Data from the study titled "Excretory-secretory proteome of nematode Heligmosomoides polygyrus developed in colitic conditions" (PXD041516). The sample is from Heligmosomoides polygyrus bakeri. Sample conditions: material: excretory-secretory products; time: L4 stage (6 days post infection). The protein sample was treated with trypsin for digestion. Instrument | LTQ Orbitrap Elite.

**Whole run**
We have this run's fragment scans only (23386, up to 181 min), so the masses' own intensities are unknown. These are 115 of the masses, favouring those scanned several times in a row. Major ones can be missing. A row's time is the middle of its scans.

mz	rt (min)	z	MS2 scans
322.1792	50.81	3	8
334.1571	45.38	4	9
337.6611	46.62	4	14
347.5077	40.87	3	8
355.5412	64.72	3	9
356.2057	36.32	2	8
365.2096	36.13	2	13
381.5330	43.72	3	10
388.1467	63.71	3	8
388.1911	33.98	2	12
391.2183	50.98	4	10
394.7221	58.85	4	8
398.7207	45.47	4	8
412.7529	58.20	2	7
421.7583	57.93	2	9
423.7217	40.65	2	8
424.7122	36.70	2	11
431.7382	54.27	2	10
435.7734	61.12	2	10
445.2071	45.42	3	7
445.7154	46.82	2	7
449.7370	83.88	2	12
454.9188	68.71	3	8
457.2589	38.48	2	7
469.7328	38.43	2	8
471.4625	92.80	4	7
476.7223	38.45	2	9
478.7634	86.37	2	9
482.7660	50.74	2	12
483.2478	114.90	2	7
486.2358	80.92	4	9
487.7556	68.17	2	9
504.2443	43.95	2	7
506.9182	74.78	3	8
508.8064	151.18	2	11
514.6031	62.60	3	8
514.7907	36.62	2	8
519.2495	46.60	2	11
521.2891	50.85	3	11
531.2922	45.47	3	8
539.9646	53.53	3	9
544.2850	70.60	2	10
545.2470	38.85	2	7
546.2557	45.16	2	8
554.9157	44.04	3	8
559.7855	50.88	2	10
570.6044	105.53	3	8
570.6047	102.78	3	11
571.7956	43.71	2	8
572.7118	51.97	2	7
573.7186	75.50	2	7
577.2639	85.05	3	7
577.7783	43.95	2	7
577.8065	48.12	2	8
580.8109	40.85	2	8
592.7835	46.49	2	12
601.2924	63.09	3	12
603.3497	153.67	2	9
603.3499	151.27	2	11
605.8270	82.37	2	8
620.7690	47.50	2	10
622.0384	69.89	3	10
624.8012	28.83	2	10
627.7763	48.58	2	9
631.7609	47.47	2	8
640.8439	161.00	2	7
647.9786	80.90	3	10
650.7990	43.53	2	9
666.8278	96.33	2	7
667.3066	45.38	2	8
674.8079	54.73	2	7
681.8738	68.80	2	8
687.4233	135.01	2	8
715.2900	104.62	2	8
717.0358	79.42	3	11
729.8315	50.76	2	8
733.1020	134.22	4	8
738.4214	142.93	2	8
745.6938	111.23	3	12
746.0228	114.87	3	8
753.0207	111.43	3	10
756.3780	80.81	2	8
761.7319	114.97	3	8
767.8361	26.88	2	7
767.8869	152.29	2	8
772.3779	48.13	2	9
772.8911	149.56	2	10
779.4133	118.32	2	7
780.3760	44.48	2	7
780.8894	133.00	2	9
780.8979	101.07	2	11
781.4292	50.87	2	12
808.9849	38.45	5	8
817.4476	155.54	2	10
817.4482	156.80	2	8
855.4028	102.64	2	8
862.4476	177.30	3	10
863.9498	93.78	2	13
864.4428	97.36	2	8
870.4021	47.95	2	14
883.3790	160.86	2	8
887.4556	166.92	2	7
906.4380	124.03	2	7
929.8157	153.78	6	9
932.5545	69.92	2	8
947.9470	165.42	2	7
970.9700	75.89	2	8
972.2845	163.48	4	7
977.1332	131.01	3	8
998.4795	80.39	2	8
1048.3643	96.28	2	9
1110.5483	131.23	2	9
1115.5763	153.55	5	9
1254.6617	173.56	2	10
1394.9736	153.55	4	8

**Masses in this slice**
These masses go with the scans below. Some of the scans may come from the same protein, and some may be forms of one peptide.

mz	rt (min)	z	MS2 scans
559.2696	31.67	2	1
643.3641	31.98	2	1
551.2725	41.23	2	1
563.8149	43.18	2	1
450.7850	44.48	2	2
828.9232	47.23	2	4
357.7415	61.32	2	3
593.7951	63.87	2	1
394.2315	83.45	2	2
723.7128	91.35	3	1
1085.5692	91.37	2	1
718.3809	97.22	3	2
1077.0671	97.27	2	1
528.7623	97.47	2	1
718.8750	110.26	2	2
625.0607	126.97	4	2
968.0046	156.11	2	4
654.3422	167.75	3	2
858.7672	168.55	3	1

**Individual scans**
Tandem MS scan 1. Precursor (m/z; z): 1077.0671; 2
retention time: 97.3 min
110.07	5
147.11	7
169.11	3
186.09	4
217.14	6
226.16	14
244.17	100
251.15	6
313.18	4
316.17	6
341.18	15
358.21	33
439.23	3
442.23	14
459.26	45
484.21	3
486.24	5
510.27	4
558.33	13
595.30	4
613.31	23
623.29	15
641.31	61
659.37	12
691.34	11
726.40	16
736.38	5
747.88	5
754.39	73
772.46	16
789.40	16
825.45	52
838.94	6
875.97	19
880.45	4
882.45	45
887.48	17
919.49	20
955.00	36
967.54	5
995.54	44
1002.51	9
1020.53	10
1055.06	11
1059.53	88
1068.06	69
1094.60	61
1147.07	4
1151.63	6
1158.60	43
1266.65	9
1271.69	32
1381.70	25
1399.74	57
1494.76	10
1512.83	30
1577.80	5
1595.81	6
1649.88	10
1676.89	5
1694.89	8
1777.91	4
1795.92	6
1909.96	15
Match: LMASTHIQLVGDDLTVTNPK [near certain]
From: Enolase (HPBE_LOCUS19274, A0A183GB30)
Identified fragments: 110.07 H immonium, 147.11 y1, 217.14 a2, 226.16 y2-H2O, 244.17 y2, 251.15 internal HI, 316.17 b3, 341.18 y3-NH3, 358.21 y3, 439.23 internal STHI, 442.23 y4-NH3, 459.26 y4, 486.24 b5-H2O, 558.33 y5, 613.31 a6, 623.29 b6-H2O, 641.31 b6, 659.37 y6, 691.34 b13++, 726.40 a7, 736.38 b7-H2O, 747.88 b14++, 754.39 b7, 772.46 y7, 789.40 b15-H2O++, 825.45 y15++, 838.94 b16-H2O++, 875.97 y16++, 882.45 b8, 887.48 y8, 919.49 y17++, 955.00 y18++, 967.54 a9, 995.54 b9, 1002.51 y9, 1020.53 y19++, 1059.53 y10, 1068.06 p-H2O++, 1094.60 b10, 1151.63 b11, 1158.60 y11, 1266.65 b12, 1271.69 y12, 1399.74 y13, 1494.76 b14, 1512.83 y14, 1577.80 b15-H2O, 1595.81 b15, 1649.88 y15, 1694.89 b16, 1777.91 b17-H2O, 1795.92 b17, 1909.96 b18

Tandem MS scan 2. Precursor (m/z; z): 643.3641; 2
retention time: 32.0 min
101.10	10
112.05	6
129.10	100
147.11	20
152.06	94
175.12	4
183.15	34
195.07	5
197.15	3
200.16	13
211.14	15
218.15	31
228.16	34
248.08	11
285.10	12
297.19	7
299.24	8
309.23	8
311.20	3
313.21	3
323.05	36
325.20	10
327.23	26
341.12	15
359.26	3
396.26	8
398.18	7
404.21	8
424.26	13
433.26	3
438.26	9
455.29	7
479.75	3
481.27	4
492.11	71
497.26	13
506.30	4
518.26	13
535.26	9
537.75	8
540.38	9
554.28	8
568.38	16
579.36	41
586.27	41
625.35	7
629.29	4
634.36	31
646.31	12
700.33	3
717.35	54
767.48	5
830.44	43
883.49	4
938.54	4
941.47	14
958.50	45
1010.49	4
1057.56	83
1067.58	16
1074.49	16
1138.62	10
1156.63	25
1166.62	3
Match: KPVQIAQNGEAK as its M+3 isotope [near certain]
From: Plasmid stabilization protein (HPBE_LOCUS12266, A0A183FVD7)
Identified fragments: 129.10 y1-H2O, 147.11 y1, 218.15 y2, 404.21 y4, 479.75 y9++, 518.26 y5, 629.29 y6-NH3, 646.31 y6, 700.33 y7-NH3, 717.35 y7, 830.44 y8, 941.47 y9-NH3, 958.50 y9, 1057.56 y10

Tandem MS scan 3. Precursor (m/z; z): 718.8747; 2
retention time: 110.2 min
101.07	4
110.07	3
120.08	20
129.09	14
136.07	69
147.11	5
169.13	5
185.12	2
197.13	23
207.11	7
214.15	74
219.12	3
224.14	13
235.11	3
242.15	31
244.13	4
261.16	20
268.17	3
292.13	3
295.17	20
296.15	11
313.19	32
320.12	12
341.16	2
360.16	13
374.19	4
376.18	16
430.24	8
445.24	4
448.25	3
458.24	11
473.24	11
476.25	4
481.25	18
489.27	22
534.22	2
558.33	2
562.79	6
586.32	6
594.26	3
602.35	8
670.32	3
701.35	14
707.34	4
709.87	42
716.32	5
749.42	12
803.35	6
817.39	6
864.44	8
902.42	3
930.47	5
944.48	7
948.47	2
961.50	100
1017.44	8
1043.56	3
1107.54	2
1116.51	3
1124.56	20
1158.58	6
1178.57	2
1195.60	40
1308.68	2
Match: QIAYPDFILDNK [near certain]
From: Neprilysin (HPBE_LOCUS16585, A0A183G4V6)
Identified fragments: 101.07 a1, 120.08 F immonium, 136.07 Y immonium, 147.11 y1, 207.11 internal AY-CO, 214.15 a2, 224.14 b2-H2O, 235.11 internal AY, 242.15 b2, 261.16 y2, 295.17 b3-H2O, 313.19 b3, 360.16 internal PDF, 376.18 y3, 445.24 internal IAYP, 448.25 a4, 458.24 b4-H2O, 473.24 internal PDFI, 476.25 b4, 481.25 y8++, 489.27 y4, 562.79 y9++, 586.32 internal PDFIL, 602.35 y5, 670.32 b6-H2O, 701.35 internal PDFILD, 709.87 p-H2O++, 749.42 y6, 817.39 b7-H2O, 864.44 y7, 930.47 b8-H2O, 944.48 y8-NH3, 961.50 y8, 1043.56 b9-H2O, 1107.54 y9-NH3, 1124.56 y9, 1158.58 b10-H2O, 1178.57 y10-NH3, 1195.60 y10, 1308.68 y11

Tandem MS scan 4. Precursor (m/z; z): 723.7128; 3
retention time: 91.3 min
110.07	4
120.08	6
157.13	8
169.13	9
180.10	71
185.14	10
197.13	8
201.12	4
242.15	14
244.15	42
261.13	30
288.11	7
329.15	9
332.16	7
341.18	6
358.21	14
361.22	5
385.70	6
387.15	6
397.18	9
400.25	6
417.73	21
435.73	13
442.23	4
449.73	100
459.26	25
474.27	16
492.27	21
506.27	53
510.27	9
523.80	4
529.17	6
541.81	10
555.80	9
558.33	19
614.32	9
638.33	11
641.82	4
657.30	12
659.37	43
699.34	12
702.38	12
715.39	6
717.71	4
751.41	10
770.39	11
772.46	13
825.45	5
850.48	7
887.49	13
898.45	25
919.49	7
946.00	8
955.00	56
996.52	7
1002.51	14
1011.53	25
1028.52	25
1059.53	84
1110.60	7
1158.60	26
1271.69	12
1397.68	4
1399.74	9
Against scan 1, the neutral mass is about 16.00 Da heavier. Shared peaks include scan 1's y9, y10, y11, y12, y13, y15++, y17++ and y18++. Shifted by that mass: that scan's b3 to 332.16, b6 to 657.30, b7 to 770.39, b8 to 898.45, b9 to 1011.53.
Match: LM(+15.99)ASTHIQLVGDDLTVTNPK [near certain]
From: Enolase (HPBE_LOCUS19274, A0A183GB30)
Identified fragments: 110.07 H immonium, 197.13 b2-CH4SO, 201.12 internal TV, 242.15 internal IQ, 261.13 b2, 329.15 b6++, 332.16 b3, 341.18 y3-NH3, 358.21 y3, 385.70 b7++, 387.15 internal VGDD, 397.18 internal ASTH, 435.73 y8-NH3++, 442.23 y4-NH3, 449.73 b8++, 459.26 y4, 506.27 b9++, 555.80 b10++, 558.33 y5, 641.82 b12++, 657.30 b6, 659.37 y6, 699.34 b13++, 702.38 p-CH4SO+++, 717.71 p-H2O+++, 770.39 b7, 772.46 y7, 825.45 y15++, 887.49 y8, 898.45 b8, 919.49 y17++, 946.00 y18-H2O++, 955.00 y18++, 996.52 y19-CH4SO++, 1002.51 y9, 1011.53 b9, 1028.52 y19++, 1059.53 y10, 1110.60 b10, 1158.60 y11, 1271.69 y12, 1397.68 b13, 1399.74 y13

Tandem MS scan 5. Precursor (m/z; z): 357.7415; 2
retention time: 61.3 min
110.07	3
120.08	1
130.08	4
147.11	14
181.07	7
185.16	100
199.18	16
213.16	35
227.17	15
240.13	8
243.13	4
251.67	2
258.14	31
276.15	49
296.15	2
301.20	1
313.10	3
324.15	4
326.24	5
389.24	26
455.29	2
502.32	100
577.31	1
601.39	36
Match: no reliable match

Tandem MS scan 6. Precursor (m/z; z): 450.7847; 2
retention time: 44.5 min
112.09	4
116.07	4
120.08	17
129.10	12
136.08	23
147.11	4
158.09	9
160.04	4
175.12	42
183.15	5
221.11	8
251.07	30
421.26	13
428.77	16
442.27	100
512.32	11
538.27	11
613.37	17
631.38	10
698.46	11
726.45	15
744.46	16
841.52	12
Match: RLIETIR [very likely]
From: Neprilysin (HPBE_LOCUS16585, A0A183G4V6)
Identified fragments: 112.09 R-NH3 immonium, 158.09 y1-NH3, 175.12 y1, 442.27 p-NH3++, 512.32 b4, 613.37 b5, 631.38 y5, 698.46 a6, 726.45 b6, 744.46 y6

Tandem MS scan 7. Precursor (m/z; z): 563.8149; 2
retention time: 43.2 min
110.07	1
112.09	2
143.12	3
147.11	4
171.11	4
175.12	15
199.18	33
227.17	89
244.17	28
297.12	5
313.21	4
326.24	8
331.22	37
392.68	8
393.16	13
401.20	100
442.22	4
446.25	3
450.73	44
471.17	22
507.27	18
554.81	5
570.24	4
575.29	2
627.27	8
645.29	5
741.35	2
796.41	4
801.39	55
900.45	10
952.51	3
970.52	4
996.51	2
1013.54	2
Match: ILVPEEDRR [near certain]
From: Neprilysin (HPBE_LOCUS16585, A0A183G4V6)
Identified fragments: 112.09 R-NH3 immonium, 175.12 y1, 199.18 a2, 227.17 b2, 313.21 y2-H2O, 331.22 y2, 392.68 y6-NH3++, 401.20 y6++, 442.22 y7-NH3++, 446.25 y3, 450.73 y7++, 471.17 internal PEED, 507.27 y8++, 554.81 p-H2O++, 575.29 y4, 627.27 internal PEEDR, 796.41 b7, 801.39 y6, 900.45 y7, 952.51 b8, 996.51 y8-NH3, 1013.54 y8

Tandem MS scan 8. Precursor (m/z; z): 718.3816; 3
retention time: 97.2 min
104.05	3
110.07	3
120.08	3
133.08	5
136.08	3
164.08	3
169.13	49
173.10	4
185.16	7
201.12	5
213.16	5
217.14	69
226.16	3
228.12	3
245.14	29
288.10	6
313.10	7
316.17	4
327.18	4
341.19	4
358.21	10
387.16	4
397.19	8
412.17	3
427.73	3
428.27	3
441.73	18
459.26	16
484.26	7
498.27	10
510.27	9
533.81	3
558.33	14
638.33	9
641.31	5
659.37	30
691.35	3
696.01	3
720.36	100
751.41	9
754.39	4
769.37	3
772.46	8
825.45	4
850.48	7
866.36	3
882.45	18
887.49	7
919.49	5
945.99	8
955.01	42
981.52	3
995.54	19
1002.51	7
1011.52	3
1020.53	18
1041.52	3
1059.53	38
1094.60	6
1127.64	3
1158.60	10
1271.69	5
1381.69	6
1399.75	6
Same neutral mass as scan 1, at another charge and at about the same time. The peaks in common include that scan's y10, y11, y12, y13, y15++, y17++, y18++ and y19++.
Match: LMASTHIQLVGDDLTVTNPK [near certain]
From: Enolase (HPBE_LOCUS19274, A0A183GB30)
Identified fragments: 104.05 M immonium, 110.07 H immonium, 201.12 internal TV, 217.14 a2, 226.16 y2-H2O, 245.14 b2, 316.17 b3, 341.19 y3-NH3, 358.21 y3, 397.19 internal ASTH, 441.73 b8++, 459.26 y4, 498.27 b9++, 558.33 y5, 641.31 b6, 659.37 y6, 691.35 b13++, 754.39 b7, 772.46 y7, 825.45 y15++, 882.45 b8, 887.49 y8, 919.49 y17++, 955.01 y18++, 995.54 b9, 1002.51 y9, 1011.52 y19-H2O++, 1020.53 y19++, 1041.52 y10-H2O, 1059.53 y10, 1094.60 b10, 1158.60 y11, 1271.69 y12, 1381.69 b13, 1399.75 y13

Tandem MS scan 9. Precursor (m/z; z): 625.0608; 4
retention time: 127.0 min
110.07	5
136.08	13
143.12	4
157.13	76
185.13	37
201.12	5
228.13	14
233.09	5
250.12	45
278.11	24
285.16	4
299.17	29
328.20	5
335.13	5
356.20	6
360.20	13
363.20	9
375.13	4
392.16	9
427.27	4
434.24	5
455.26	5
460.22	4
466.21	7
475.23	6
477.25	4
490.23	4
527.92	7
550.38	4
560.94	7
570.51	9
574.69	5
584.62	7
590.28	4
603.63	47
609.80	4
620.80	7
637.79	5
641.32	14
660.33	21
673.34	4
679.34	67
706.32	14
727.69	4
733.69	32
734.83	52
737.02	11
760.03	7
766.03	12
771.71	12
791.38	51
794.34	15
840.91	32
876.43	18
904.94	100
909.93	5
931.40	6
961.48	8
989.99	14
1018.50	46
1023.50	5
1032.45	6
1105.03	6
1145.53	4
Match: ALNYGGIGAVIGHEITHGFDDQGR [near certain]
From: Neprilysin (HPBE_LOCUS16585, A0A183G4V6)
Identified fragments: 110.07 H immonium, 136.08 Y immonium, 157.13 a2, 185.13 b2, 228.13 internal LN, 250.12 internal NY-CO, 278.11 internal NY, 285.16 internal GGIG, 299.17 b3, 335.13 internal NYG, 360.20 y3, 392.16 internal NYGG, 466.21 y8++, 475.23 y4, 490.23 y13+++, 527.92 y14+++, 560.94 y15+++, 584.62 y16+++, 603.63 y17+++, 620.80 p-NH3++++, 637.79 y11++, 641.32 y18+++, 660.33 y19+++, 679.34 y20+++, 706.32 y12++, 733.69 y21+++, 734.83 y13++, 771.71 y22+++, 791.38 y14++, 794.34 y7, 840.91 y15++, 876.43 y16++, 904.94 y17++, 931.40 y8, 961.48 y18++, 989.99 y19++, 1018.50 y20++, 1032.45 y9, 1145.53 y10

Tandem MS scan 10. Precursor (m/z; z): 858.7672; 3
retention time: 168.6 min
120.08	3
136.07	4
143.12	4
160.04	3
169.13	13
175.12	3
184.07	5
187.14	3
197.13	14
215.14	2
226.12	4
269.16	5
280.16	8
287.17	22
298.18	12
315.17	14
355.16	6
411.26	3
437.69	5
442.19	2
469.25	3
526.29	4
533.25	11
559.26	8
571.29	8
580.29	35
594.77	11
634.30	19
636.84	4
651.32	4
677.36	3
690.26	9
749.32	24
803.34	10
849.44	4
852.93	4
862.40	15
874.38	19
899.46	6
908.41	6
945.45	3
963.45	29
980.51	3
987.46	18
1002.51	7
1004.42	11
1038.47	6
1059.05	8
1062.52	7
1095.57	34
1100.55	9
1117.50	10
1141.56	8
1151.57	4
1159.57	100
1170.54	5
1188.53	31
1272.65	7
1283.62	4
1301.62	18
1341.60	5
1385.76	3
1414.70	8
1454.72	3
Match: GSGIPQESC(+45.99)VLALLPVTLDTPM(+15.99)NR as its M+1 isotope [likely] or GSGIPQESC(+45.99)VLALLPVTLDTP(+15.99)MNR as its M+1 isotope [long shot]
Localization is not certain.
From: Dihydropteridine reductase (HPBE_LOCUS19914, A0A3P8C8G3)
Identified fragments for the first candidate: 169.13 internal PV-CO, 175.12 y1, 184.07 b3-H2O, 187.14 internal TL-CO, 197.13 internal PV, 215.14 internal TL, 280.16 internal PVT-H2O, 287.17 a4, 298.18 internal PVT, 315.17 b4, 355.16 internal PQE, 411.26 internal LPVT, 442.19 internal PQES, 469.25 y4-CH4SO, 526.29 internal PVTLD, 533.25 y4, 571.29 y10-H2O++, 580.29 y10++, 634.30 y5, 636.84 y11++, 690.26 internal PQESC(+45.99)V, 749.32 y6, 862.40 y7, 899.46 y8-CH4SO, 963.45 y8, 1004.42 b10, 1062.52 y9, 1095.57 y10-CH4SO, 1117.50 b11, 1141.56 y10-H2O, 1159.57 y10, 1188.53 b12, 1272.65 y11, 1301.62 b13, 1414.70 b14

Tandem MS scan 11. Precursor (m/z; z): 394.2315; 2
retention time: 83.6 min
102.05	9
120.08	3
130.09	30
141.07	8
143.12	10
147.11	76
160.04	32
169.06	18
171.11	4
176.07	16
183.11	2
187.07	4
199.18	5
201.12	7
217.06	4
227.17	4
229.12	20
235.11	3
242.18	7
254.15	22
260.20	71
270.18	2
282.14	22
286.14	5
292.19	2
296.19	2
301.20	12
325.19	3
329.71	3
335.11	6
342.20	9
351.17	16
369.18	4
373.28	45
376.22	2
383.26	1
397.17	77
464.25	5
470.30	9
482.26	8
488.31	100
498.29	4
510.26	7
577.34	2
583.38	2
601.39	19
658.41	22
Match: EGLDLLK [very likely]
From: Enolase (HPBE_LOCUS19274, A0A183GB30)
Identified fragments: 102.05 a1, 130.09 y1-NH3, 143.12 internal GL-CO, 147.11 y1, 169.06 b2-H2O, 171.11 internal GL, 187.07 b2, 201.12 internal LD-CO, 229.12 internal LD, 242.18 y2-H2O, 260.20 y2, 282.14 b3-H2O, 286.14 internal GLD, 292.19 y5-H2O++, 301.20 y5++, 329.71 y6++, 342.20 internal LDL, 373.28 y3, 397.17 b4-H2O, 470.30 y4-H2O, 488.31 y4, 510.26 b5-H2O, 583.38 y5-H2O, 601.39 y5, 658.41 y6

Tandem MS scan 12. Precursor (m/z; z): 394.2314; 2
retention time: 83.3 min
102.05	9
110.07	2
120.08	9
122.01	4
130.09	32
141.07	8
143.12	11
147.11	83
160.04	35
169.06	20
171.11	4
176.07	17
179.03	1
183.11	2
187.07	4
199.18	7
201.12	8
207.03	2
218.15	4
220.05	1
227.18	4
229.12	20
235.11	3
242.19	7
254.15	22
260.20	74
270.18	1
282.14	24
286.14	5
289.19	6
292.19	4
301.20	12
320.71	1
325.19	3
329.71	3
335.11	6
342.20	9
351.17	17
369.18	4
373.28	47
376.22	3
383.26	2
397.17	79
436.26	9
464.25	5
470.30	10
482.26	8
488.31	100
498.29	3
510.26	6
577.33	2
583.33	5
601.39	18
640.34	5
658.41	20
The same precursor as scan 11 and at about the same time. The peaks in common include scan 11's y1, y2, y3, y4, y5, y5++, y6 and y6++.
Match: EGLDLLK [near certain]
From: Enolase (HPBE_LOCUS19274, A0A183GB30)
Identified fragments: 102.05 a1, 130.09 y1-NH3, 143.12 internal GL-CO, 147.11 y1, 169.06 b2-H2O, 171.11 internal GL, 187.07 b2, 199.18 internal LL-CO, 201.12 internal LD-CO, 227.18 internal LL, 229.12 internal LD, 242.19 y2-H2O, 260.20 y2, 282.14 b3-H2O, 286.14 internal GLD, 301.20 y5++, 320.71 y6-H2O++, 329.71 y6++, 342.20 internal LDL, 373.28 y3, 397.17 b4-H2O, 470.30 y4-H2O, 488.31 y4, 510.26 b5-H2O, 601.39 y5, 658.41 y6

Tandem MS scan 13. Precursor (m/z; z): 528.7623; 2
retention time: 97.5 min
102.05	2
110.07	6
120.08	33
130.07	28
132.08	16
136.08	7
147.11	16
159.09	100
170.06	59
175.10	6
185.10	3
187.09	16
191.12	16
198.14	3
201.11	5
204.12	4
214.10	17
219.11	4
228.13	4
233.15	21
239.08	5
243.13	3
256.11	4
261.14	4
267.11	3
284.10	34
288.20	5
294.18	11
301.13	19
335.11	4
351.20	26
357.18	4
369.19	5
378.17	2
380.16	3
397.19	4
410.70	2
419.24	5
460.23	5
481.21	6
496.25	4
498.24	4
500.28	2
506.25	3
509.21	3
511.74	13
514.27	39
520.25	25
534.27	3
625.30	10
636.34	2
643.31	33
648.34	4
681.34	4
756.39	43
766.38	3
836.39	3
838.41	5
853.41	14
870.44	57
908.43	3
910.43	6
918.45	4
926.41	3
Match: WNIEYGFK [near certain]
From: Neprilysin (HPBE_LOCUS16585, A0A183G4V6)
Identified fragments: 102.05 E immonium, 120.08 F immonium, 136.08 Y immonium, 147.11 y1, 159.09 W immonium, 228.13 internal NI, 243.13 internal IE, 284.10 b2-NH3, 294.18 y2, 301.13 b2, 357.18 internal NIE, 397.19 b3-NH3, 496.25 y4-H2O, 514.27 y4, 520.25 p-NH3++, 625.30 y5-H2O, 643.31 y5, 756.39 y6, 853.41 y7-NH3, 870.44 y7

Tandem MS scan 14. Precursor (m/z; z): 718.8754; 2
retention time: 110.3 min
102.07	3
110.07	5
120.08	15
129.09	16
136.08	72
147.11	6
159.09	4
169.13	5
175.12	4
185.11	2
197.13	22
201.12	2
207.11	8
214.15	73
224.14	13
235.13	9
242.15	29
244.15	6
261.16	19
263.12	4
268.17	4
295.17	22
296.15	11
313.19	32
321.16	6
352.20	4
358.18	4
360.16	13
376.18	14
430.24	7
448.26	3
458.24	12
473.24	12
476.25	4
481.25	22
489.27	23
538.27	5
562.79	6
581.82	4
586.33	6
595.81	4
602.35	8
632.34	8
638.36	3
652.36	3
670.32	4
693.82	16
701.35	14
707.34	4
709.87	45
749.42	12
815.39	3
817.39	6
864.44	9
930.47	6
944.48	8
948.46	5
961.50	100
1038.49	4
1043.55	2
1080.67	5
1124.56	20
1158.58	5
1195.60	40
Same precursor as scan 3 and at about the same time. Recurring here: that scan's y5, y6, y7, y8, y8++, y9, y9++ and y10.
Match: QIAYPDFILDNK [near certain]
From: Neprilysin (HPBE_LOCUS16585, A0A183G4V6)
Identified fragments: 120.08 F immonium, 136.08 Y immonium, 147.11 y1, 214.15 a2, 224.14 b2-H2O, 242.15 b2, 261.16 y2, 295.17 b3-H2O, 313.19 b3, 358.18 y3-H2O, 360.16 internal PDF, 376.18 y3, 448.26 a4, 458.24 b4-H2O, 473.24 internal PDFI, 476.25 b4, 481.25 y8++, 489.27 y4, 562.79 y9++, 586.33 internal PDFIL, 602.35 y5, 670.32 b6-H2O, 701.35 internal PDFILD, 709.87 p-H2O++, 749.42 y6, 817.39 b7-H2O, 864.44 y7, 930.47 b8-H2O, 944.48 y8-NH3, 961.50 y8, 1043.55 b9-H2O, 1124.56 y9, 1158.58 b10-H2O, 1195.60 y10

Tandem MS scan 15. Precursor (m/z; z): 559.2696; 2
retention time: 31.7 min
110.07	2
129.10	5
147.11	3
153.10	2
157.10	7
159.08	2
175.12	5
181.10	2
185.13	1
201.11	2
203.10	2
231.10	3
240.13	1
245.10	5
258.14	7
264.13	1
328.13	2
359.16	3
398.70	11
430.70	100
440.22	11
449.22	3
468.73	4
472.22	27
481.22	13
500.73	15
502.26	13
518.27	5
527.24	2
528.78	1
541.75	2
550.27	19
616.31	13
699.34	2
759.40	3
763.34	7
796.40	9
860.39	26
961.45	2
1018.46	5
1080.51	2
Match: VGTPM(+15.99)NPTER [near certain]
From: Neprilysin (HPBE_LOCUS16585, A0A183G4V6)
Identified fragments: 129.10 a2, 157.10 b2, 159.08 internal GT, 175.12 y1, 203.10 internal TE-CO, 231.10 internal TE, 240.13 b3-H2O, 245.10 internal PM(+15.99), 258.14 b3, 398.70 y7-CH4SO++, 430.70 y7++, 449.22 y8-CH4SO++, 472.22 y8-H2O++, 481.22 y8++, 500.73 y9-H2O++, 502.26 y4, 550.27 p-H2O++, 616.31 y5, 699.34 y6-CH4SO, 763.34 y6, 796.40 y7-CH4SO, 860.39 y7, 961.45 y8, 1018.46 y9

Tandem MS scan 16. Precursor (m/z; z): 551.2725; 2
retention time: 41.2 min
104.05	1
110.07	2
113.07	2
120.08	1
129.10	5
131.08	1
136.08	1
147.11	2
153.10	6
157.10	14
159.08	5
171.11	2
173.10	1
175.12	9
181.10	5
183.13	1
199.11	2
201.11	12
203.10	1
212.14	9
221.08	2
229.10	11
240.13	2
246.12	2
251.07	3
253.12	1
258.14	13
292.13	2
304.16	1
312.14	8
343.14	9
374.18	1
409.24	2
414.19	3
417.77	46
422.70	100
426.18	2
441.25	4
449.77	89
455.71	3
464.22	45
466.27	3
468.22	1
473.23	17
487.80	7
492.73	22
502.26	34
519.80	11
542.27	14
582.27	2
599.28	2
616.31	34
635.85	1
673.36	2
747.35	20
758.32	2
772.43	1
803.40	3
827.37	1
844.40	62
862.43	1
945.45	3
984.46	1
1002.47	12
Against scan 15, the neutral mass is about 15.99 Da lighter. Shared peaks include that scan's b2, b3, y1, y4 and y5. Shifted by that mass, divided by the ion's charge: that scan's y6 to 747.35, y7 to 844.40, y7++ to 422.70, y8 to 945.45, y8++ to 473.23.
Match: VGTPMNPTER [near certain]
From: Neprilysin (HPBE_LOCUS16585, A0A183G4V6)
Identified fragments: 104.05 M immonium, 131.08 internal GT-CO, 157.10 b2, 159.08 internal GT, 175.12 y1, 181.10 internal TP-H2O, 199.11 internal TP, 201.11 internal PM-CO, 229.10 internal PM, 258.14 b3, 304.16 y2, 343.14 internal PMN, 374.18 y6++, 414.19 y7-NH3++, 422.70 y7++, 464.22 y8-H2O++, 468.22 b5-H2O, 473.23 y8++, 492.73 y9-H2O++, 502.26 y4, 542.27 p-H2O++, 582.27 b6-H2O, 599.28 y5-NH3, 616.31 y5, 747.35 y6, 827.37 y7-NH3, 844.40 y7, 945.45 y8, 984.46 y9-H2O, 1002.47 y9

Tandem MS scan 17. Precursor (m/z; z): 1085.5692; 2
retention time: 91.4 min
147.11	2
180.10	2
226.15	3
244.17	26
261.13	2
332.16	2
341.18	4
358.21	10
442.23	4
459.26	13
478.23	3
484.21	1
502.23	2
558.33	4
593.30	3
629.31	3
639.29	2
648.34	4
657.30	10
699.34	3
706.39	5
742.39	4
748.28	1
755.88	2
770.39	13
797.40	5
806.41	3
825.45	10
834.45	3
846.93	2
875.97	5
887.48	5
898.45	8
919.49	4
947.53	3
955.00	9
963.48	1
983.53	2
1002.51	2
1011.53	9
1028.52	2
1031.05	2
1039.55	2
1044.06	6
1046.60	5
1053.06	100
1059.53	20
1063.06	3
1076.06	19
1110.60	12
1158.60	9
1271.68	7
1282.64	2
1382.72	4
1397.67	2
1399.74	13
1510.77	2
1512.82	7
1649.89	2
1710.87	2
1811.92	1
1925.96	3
Match: LM(+15.99)ASTHIQLVGDDLTVTNPK as its M+1 isotope [near certain]
From: Enolase (HPBE_LOCUS19274, A0A183GB30)
Identified fragments: 147.11 y1, 226.15 y2-H2O, 244.17 y2, 261.13 b2, 341.18 y3-NH3, 358.21 y3, 442.23 y4-NH3, 459.26 y4, 502.23 b5-H2O, 558.33 y5, 593.30 b6-CH4SO, 629.31 a6, 639.29 b6-H2O, 657.30 b6, 699.34 b13++, 706.39 b7-CH4SO, 742.39 a7, 755.88 b14++, 770.39 b7, 797.40 b15-H2O++, 806.41 b15++, 825.45 y15++, 834.45 b8-CH4SO, 846.93 b16-H2O++, 875.97 y16++, 887.48 y8, 898.45 b8, 919.49 y17++, 947.53 b9-CH4SO, 955.00 y18++, 963.48 b18++, 1002.51 y9, 1011.53 b9, 1028.52 y19++, 1046.60 b10-CH4SO, 1053.06 p-CH4SO++, 1059.53 y10, 1076.06 p-H2O++, 1110.60 b10, 1158.60 y11, 1271.68 y12, 1282.64 b12, 1382.72 y13-NH3, 1397.67 b13, 1399.74 y13, 1510.77 b14, 1512.82 y14, 1649.89 y15, 1710.87 b16, 1811.92 b17, 1925.96 b18

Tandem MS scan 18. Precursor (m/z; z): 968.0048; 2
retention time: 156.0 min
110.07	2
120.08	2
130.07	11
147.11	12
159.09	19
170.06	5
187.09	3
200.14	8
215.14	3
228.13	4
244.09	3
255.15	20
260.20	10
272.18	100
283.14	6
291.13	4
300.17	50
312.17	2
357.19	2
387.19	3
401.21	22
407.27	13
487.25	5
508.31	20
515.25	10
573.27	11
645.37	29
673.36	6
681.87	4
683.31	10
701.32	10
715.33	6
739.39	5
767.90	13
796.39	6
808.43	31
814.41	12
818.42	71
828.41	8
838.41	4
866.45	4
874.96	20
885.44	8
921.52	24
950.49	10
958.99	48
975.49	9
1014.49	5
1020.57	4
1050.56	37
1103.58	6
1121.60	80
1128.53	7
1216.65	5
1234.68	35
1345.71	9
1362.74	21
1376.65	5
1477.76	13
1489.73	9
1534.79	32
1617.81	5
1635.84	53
Match: WLTGDQLAELYHTFIK [near certain]
From: Enolase (HPBE_LOCUS19274, A0A183GB30)
Identified fragments: 110.07 H immonium, 120.08 F immonium, 147.11 y1, 159.09 W immonium, 215.14 internal LT, 244.09 internal DQ, 260.20 y2, 272.18 a2, 300.17 b2, 387.19 internal LTGD, 407.27 y3, 508.31 y4, 573.27 b5, 645.37 y5, 673.36 y11-NH3++, 681.87 y11++, 683.31 b6-H2O, 701.32 b6, 739.39 y12++, 767.90 y13++, 796.39 b7-H2O, 808.43 y6, 814.41 b7, 818.42 y14++, 838.41 b14++, 866.45 y15-NH3++, 874.96 y15++, 885.44 b8, 921.52 y7, 958.99 p-H2O++, 1014.49 b9, 1050.56 y8, 1103.58 y9-H2O, 1121.60 y9, 1234.68 y10, 1345.71 y11-NH3, 1362.74 y11, 1477.76 y12, 1534.79 y13, 1617.81 y14-H2O, 1635.84 y14

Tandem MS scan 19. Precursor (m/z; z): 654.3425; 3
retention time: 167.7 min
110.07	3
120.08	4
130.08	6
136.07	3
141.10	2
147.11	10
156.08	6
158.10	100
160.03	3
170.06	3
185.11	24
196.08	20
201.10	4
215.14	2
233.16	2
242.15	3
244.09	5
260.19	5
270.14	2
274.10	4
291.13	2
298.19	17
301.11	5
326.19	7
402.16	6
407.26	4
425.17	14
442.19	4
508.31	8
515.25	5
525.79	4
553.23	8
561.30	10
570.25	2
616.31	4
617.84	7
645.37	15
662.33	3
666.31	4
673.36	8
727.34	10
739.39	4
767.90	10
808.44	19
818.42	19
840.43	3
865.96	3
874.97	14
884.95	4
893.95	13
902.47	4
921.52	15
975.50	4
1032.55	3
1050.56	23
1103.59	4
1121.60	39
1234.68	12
Compared with scan 18, the neutral mass is about 26.01 Da heavier. The peaks in common include that scan's y7, y8, y9, y10, y12++, y13++, y14++ and y15++. Moved by the same mass: that scan's b2 to 326.19, b6 to 727.34, b7 to 840.43.
Match: (+26.02)-WLTGDQLAELYHTFIK [very likely]
From: Enolase (HPBE_LOCUS19274, A0A183GB30)
Identified fragments: 110.07 H immonium, 120.08 F immonium, 136.07 Y immonium, 147.11 y1, 185.11 a1, 215.14 internal LT, 242.15 internal QL, 244.09 internal DQ, 260.19 y2, 274.10 internal TGD, 298.19 a2, 301.11 internal GDQ, 326.19 b2, 402.16 internal TGDQ, 407.26 y3, 508.31 y4, 525.79 y8++, 561.30 y9++, 617.84 y10++, 645.37 y5, 673.36 y11-NH3++, 727.34 b6, 739.39 y12++, 767.90 y13++, 808.44 y6, 818.42 y14++, 840.43 b7, 865.96 y15-H2O++, 874.97 y15++, 921.52 y7, 1032.55 y8-H2O, 1050.56 y8, 1103.59 y9-H2O, 1121.60 y9, 1234.68 y10

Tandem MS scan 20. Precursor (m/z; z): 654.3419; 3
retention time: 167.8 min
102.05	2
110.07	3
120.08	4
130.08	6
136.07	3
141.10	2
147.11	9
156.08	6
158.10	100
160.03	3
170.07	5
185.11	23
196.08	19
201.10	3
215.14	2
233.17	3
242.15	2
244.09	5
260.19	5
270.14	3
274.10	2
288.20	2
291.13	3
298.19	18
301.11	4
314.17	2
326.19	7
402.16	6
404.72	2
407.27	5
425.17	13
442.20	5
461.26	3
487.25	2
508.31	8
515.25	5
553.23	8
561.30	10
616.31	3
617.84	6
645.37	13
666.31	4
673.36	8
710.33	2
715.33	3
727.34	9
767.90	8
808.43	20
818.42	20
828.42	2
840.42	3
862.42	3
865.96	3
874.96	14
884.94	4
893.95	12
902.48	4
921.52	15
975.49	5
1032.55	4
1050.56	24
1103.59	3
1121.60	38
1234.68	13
The same precursor as scan 19 and at about the same time. The peaks in common include that scan's y8, y9, y9++, y10, y10++, y13++, y14++ and y15++.
Match: (+26.02)-WLTGDQLAELYHTFIK [likely]
From: Enolase (HPBE_LOCUS19274, A0A183GB30), if the peptide is right
Identified fragments: 110.07 H immonium, 120.08 F immonium, 136.07 Y immonium, 147.11 y1, 185.11 a1, 215.14 internal LT, 242.15 internal QL, 244.09 internal DQ, 260.19 y2, 274.10 internal TGD, 298.19 a2, 301.11 internal GDQ, 314.17 internal LAE, 326.19 b2, 402.16 internal TGDQ, 404.72 y6++, 407.27 y3, 461.26 y7++, 508.31 y4, 561.30 y9++, 617.84 y10++, 645.37 y5, 673.36 y11-NH3++, 727.34 b6, 767.90 y13++, 808.43 y6, 818.42 y14++, 840.42 b7, 865.96 y15-H2O++, 874.96 y15++, 921.52 y7, 1032.55 y8-H2O, 1050.56 y8, 1103.59 y9-H2O, 1121.60 y9, 1234.68 y10

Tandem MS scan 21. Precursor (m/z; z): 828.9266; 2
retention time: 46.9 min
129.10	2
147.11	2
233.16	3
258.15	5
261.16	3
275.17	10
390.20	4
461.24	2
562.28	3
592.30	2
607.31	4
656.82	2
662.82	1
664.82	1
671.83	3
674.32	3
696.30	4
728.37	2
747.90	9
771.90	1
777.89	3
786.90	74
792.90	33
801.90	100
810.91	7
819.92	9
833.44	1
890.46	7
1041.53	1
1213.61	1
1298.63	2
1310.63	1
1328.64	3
Match: unidentified

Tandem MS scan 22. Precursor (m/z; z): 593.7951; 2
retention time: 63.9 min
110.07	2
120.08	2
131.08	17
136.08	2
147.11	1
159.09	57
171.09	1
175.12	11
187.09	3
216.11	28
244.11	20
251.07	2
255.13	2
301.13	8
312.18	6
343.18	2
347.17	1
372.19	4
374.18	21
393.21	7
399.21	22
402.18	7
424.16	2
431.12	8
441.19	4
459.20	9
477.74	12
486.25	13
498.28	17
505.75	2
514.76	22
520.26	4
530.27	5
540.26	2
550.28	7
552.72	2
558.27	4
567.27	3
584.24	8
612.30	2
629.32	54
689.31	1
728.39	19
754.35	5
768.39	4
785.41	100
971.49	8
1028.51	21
Match: SAGWGVMVSHR [near certain]
From: Enolase (HPBE_LOCUS19274, A0A183GB30)
Identified fragments: 110.07 H immonium, 131.08 a2, 175.12 y1, 244.11 internal GW, 301.13 internal GWG, 312.18 y2, 343.18 internal WGV, 374.18 a4, 393.21 y7++, 399.21 y3, 402.18 b4, 441.19 b5-H2O, 459.20 b5, 477.74 y8-NH3++, 486.25 y8++, 498.28 y4, 505.75 y9-H2O++, 514.76 y9++, 530.27 a6, 540.26 b6-H2O, 550.28 y10++, 558.27 b6, 612.30 y5-NH3, 629.32 y5, 689.31 b7, 728.39 y6, 768.39 y7-NH3, 785.41 y7, 971.49 y8, 1028.51 y9

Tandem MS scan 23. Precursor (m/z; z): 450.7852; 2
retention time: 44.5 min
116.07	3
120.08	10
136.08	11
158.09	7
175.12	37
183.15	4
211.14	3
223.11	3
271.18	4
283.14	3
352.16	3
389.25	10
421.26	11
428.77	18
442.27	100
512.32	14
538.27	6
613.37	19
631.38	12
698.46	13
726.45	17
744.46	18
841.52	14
The same precursor as scan 6 and at about the same time. Shared peaks include scan 6's b4, b5, b6, y1, y5 and y6.
Match: RLIETIR [very likely]
From: Neprilysin (HPBE_LOCUS16585, A0A183G4V6)
Identified fragments: 175.12 y1, 271.18 y2-NH3, 389.25 y3, 442.27 p-NH3++, 512.32 b4, 613.37 b5, 631.38 y5, 698.46 a6, 726.45 b6, 744.46 y6

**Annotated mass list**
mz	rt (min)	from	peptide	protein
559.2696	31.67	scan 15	VGTPM(+15.99)NPTER	Neprilysin (A0A183G4V6)
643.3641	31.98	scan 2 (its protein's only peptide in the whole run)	KPVQIAQNGEAK as its M+3 isotope	Plasmid stabilization protein (A0A183FVD7) (rests on one peptide)
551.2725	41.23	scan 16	VGTPMNPTER	Neprilysin (A0A183G4V6)
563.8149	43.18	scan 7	ILVPEEDRR	Neprilysin (A0A183G4V6)
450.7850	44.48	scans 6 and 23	RLIETIR	Neprilysin (A0A183G4V6)
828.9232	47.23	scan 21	unknown	-
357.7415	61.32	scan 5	unknown	-
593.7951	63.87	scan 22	SAGWGVMVSHR	Enolase (A0A183GB30)
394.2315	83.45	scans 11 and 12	EGLDLLK	Enolase (A0A183GB30)
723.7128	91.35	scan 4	LM(+15.99)ASTHIQLVGDDLTVTNPK	Enolase (A0A183GB30)
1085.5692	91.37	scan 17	LM(+15.99)ASTHIQLVGDDLTVTNPK as its M+1 isotope	Enolase (A0A183GB30)
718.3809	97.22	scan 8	LMASTHIQLVGDDLTVTNPK	Enolase (A0A183GB30)
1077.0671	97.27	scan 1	LMASTHIQLVGDDLTVTNPK	Enolase (A0A183GB30)
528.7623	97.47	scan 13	WNIEYGFK	Neprilysin (A0A183G4V6)
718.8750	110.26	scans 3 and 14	QIAYPDFILDNK	Neprilysin (A0A183G4V6)
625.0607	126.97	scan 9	ALNYGGIGAVIGHEITHGFDDQGR	Neprilysin (A0A183G4V6)
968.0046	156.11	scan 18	WLTGDQLAELYHTFIK	Enolase (A0A183GB30)
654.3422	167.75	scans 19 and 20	(+26.02)-WLTGDQLAELYHTFIK	Enolase (A0A183GB30)
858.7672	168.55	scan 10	GSGIPQESC(+45.99)VLALLPVTLDTPM(+15.99)NR as its M+1 isotope (site uncertain)	Dihydropteridine reductase (A0A3P8C8G3)

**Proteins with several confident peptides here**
- Scans 1, 4, 8, 11, 12, 17, 18, 19 and 22: 4 peptides of Enolase (HPBE_LOCUS19274, A0A183GB30). These scans cover residues 222-228, 240-255, 277-296 and 332-342 of its 402 residues. Scan 20 may belong here too.
- Scans 3, 6, 7, 9, 13, 14, 15, 16 and 23: 6 peptides of Neprilysin (HPBE_LOCUS16585, A0A183G4V6). These scans cover residues 82-88, 212-220, 414-425, 452-459, 507-530 and 672-681 of its 685 residues.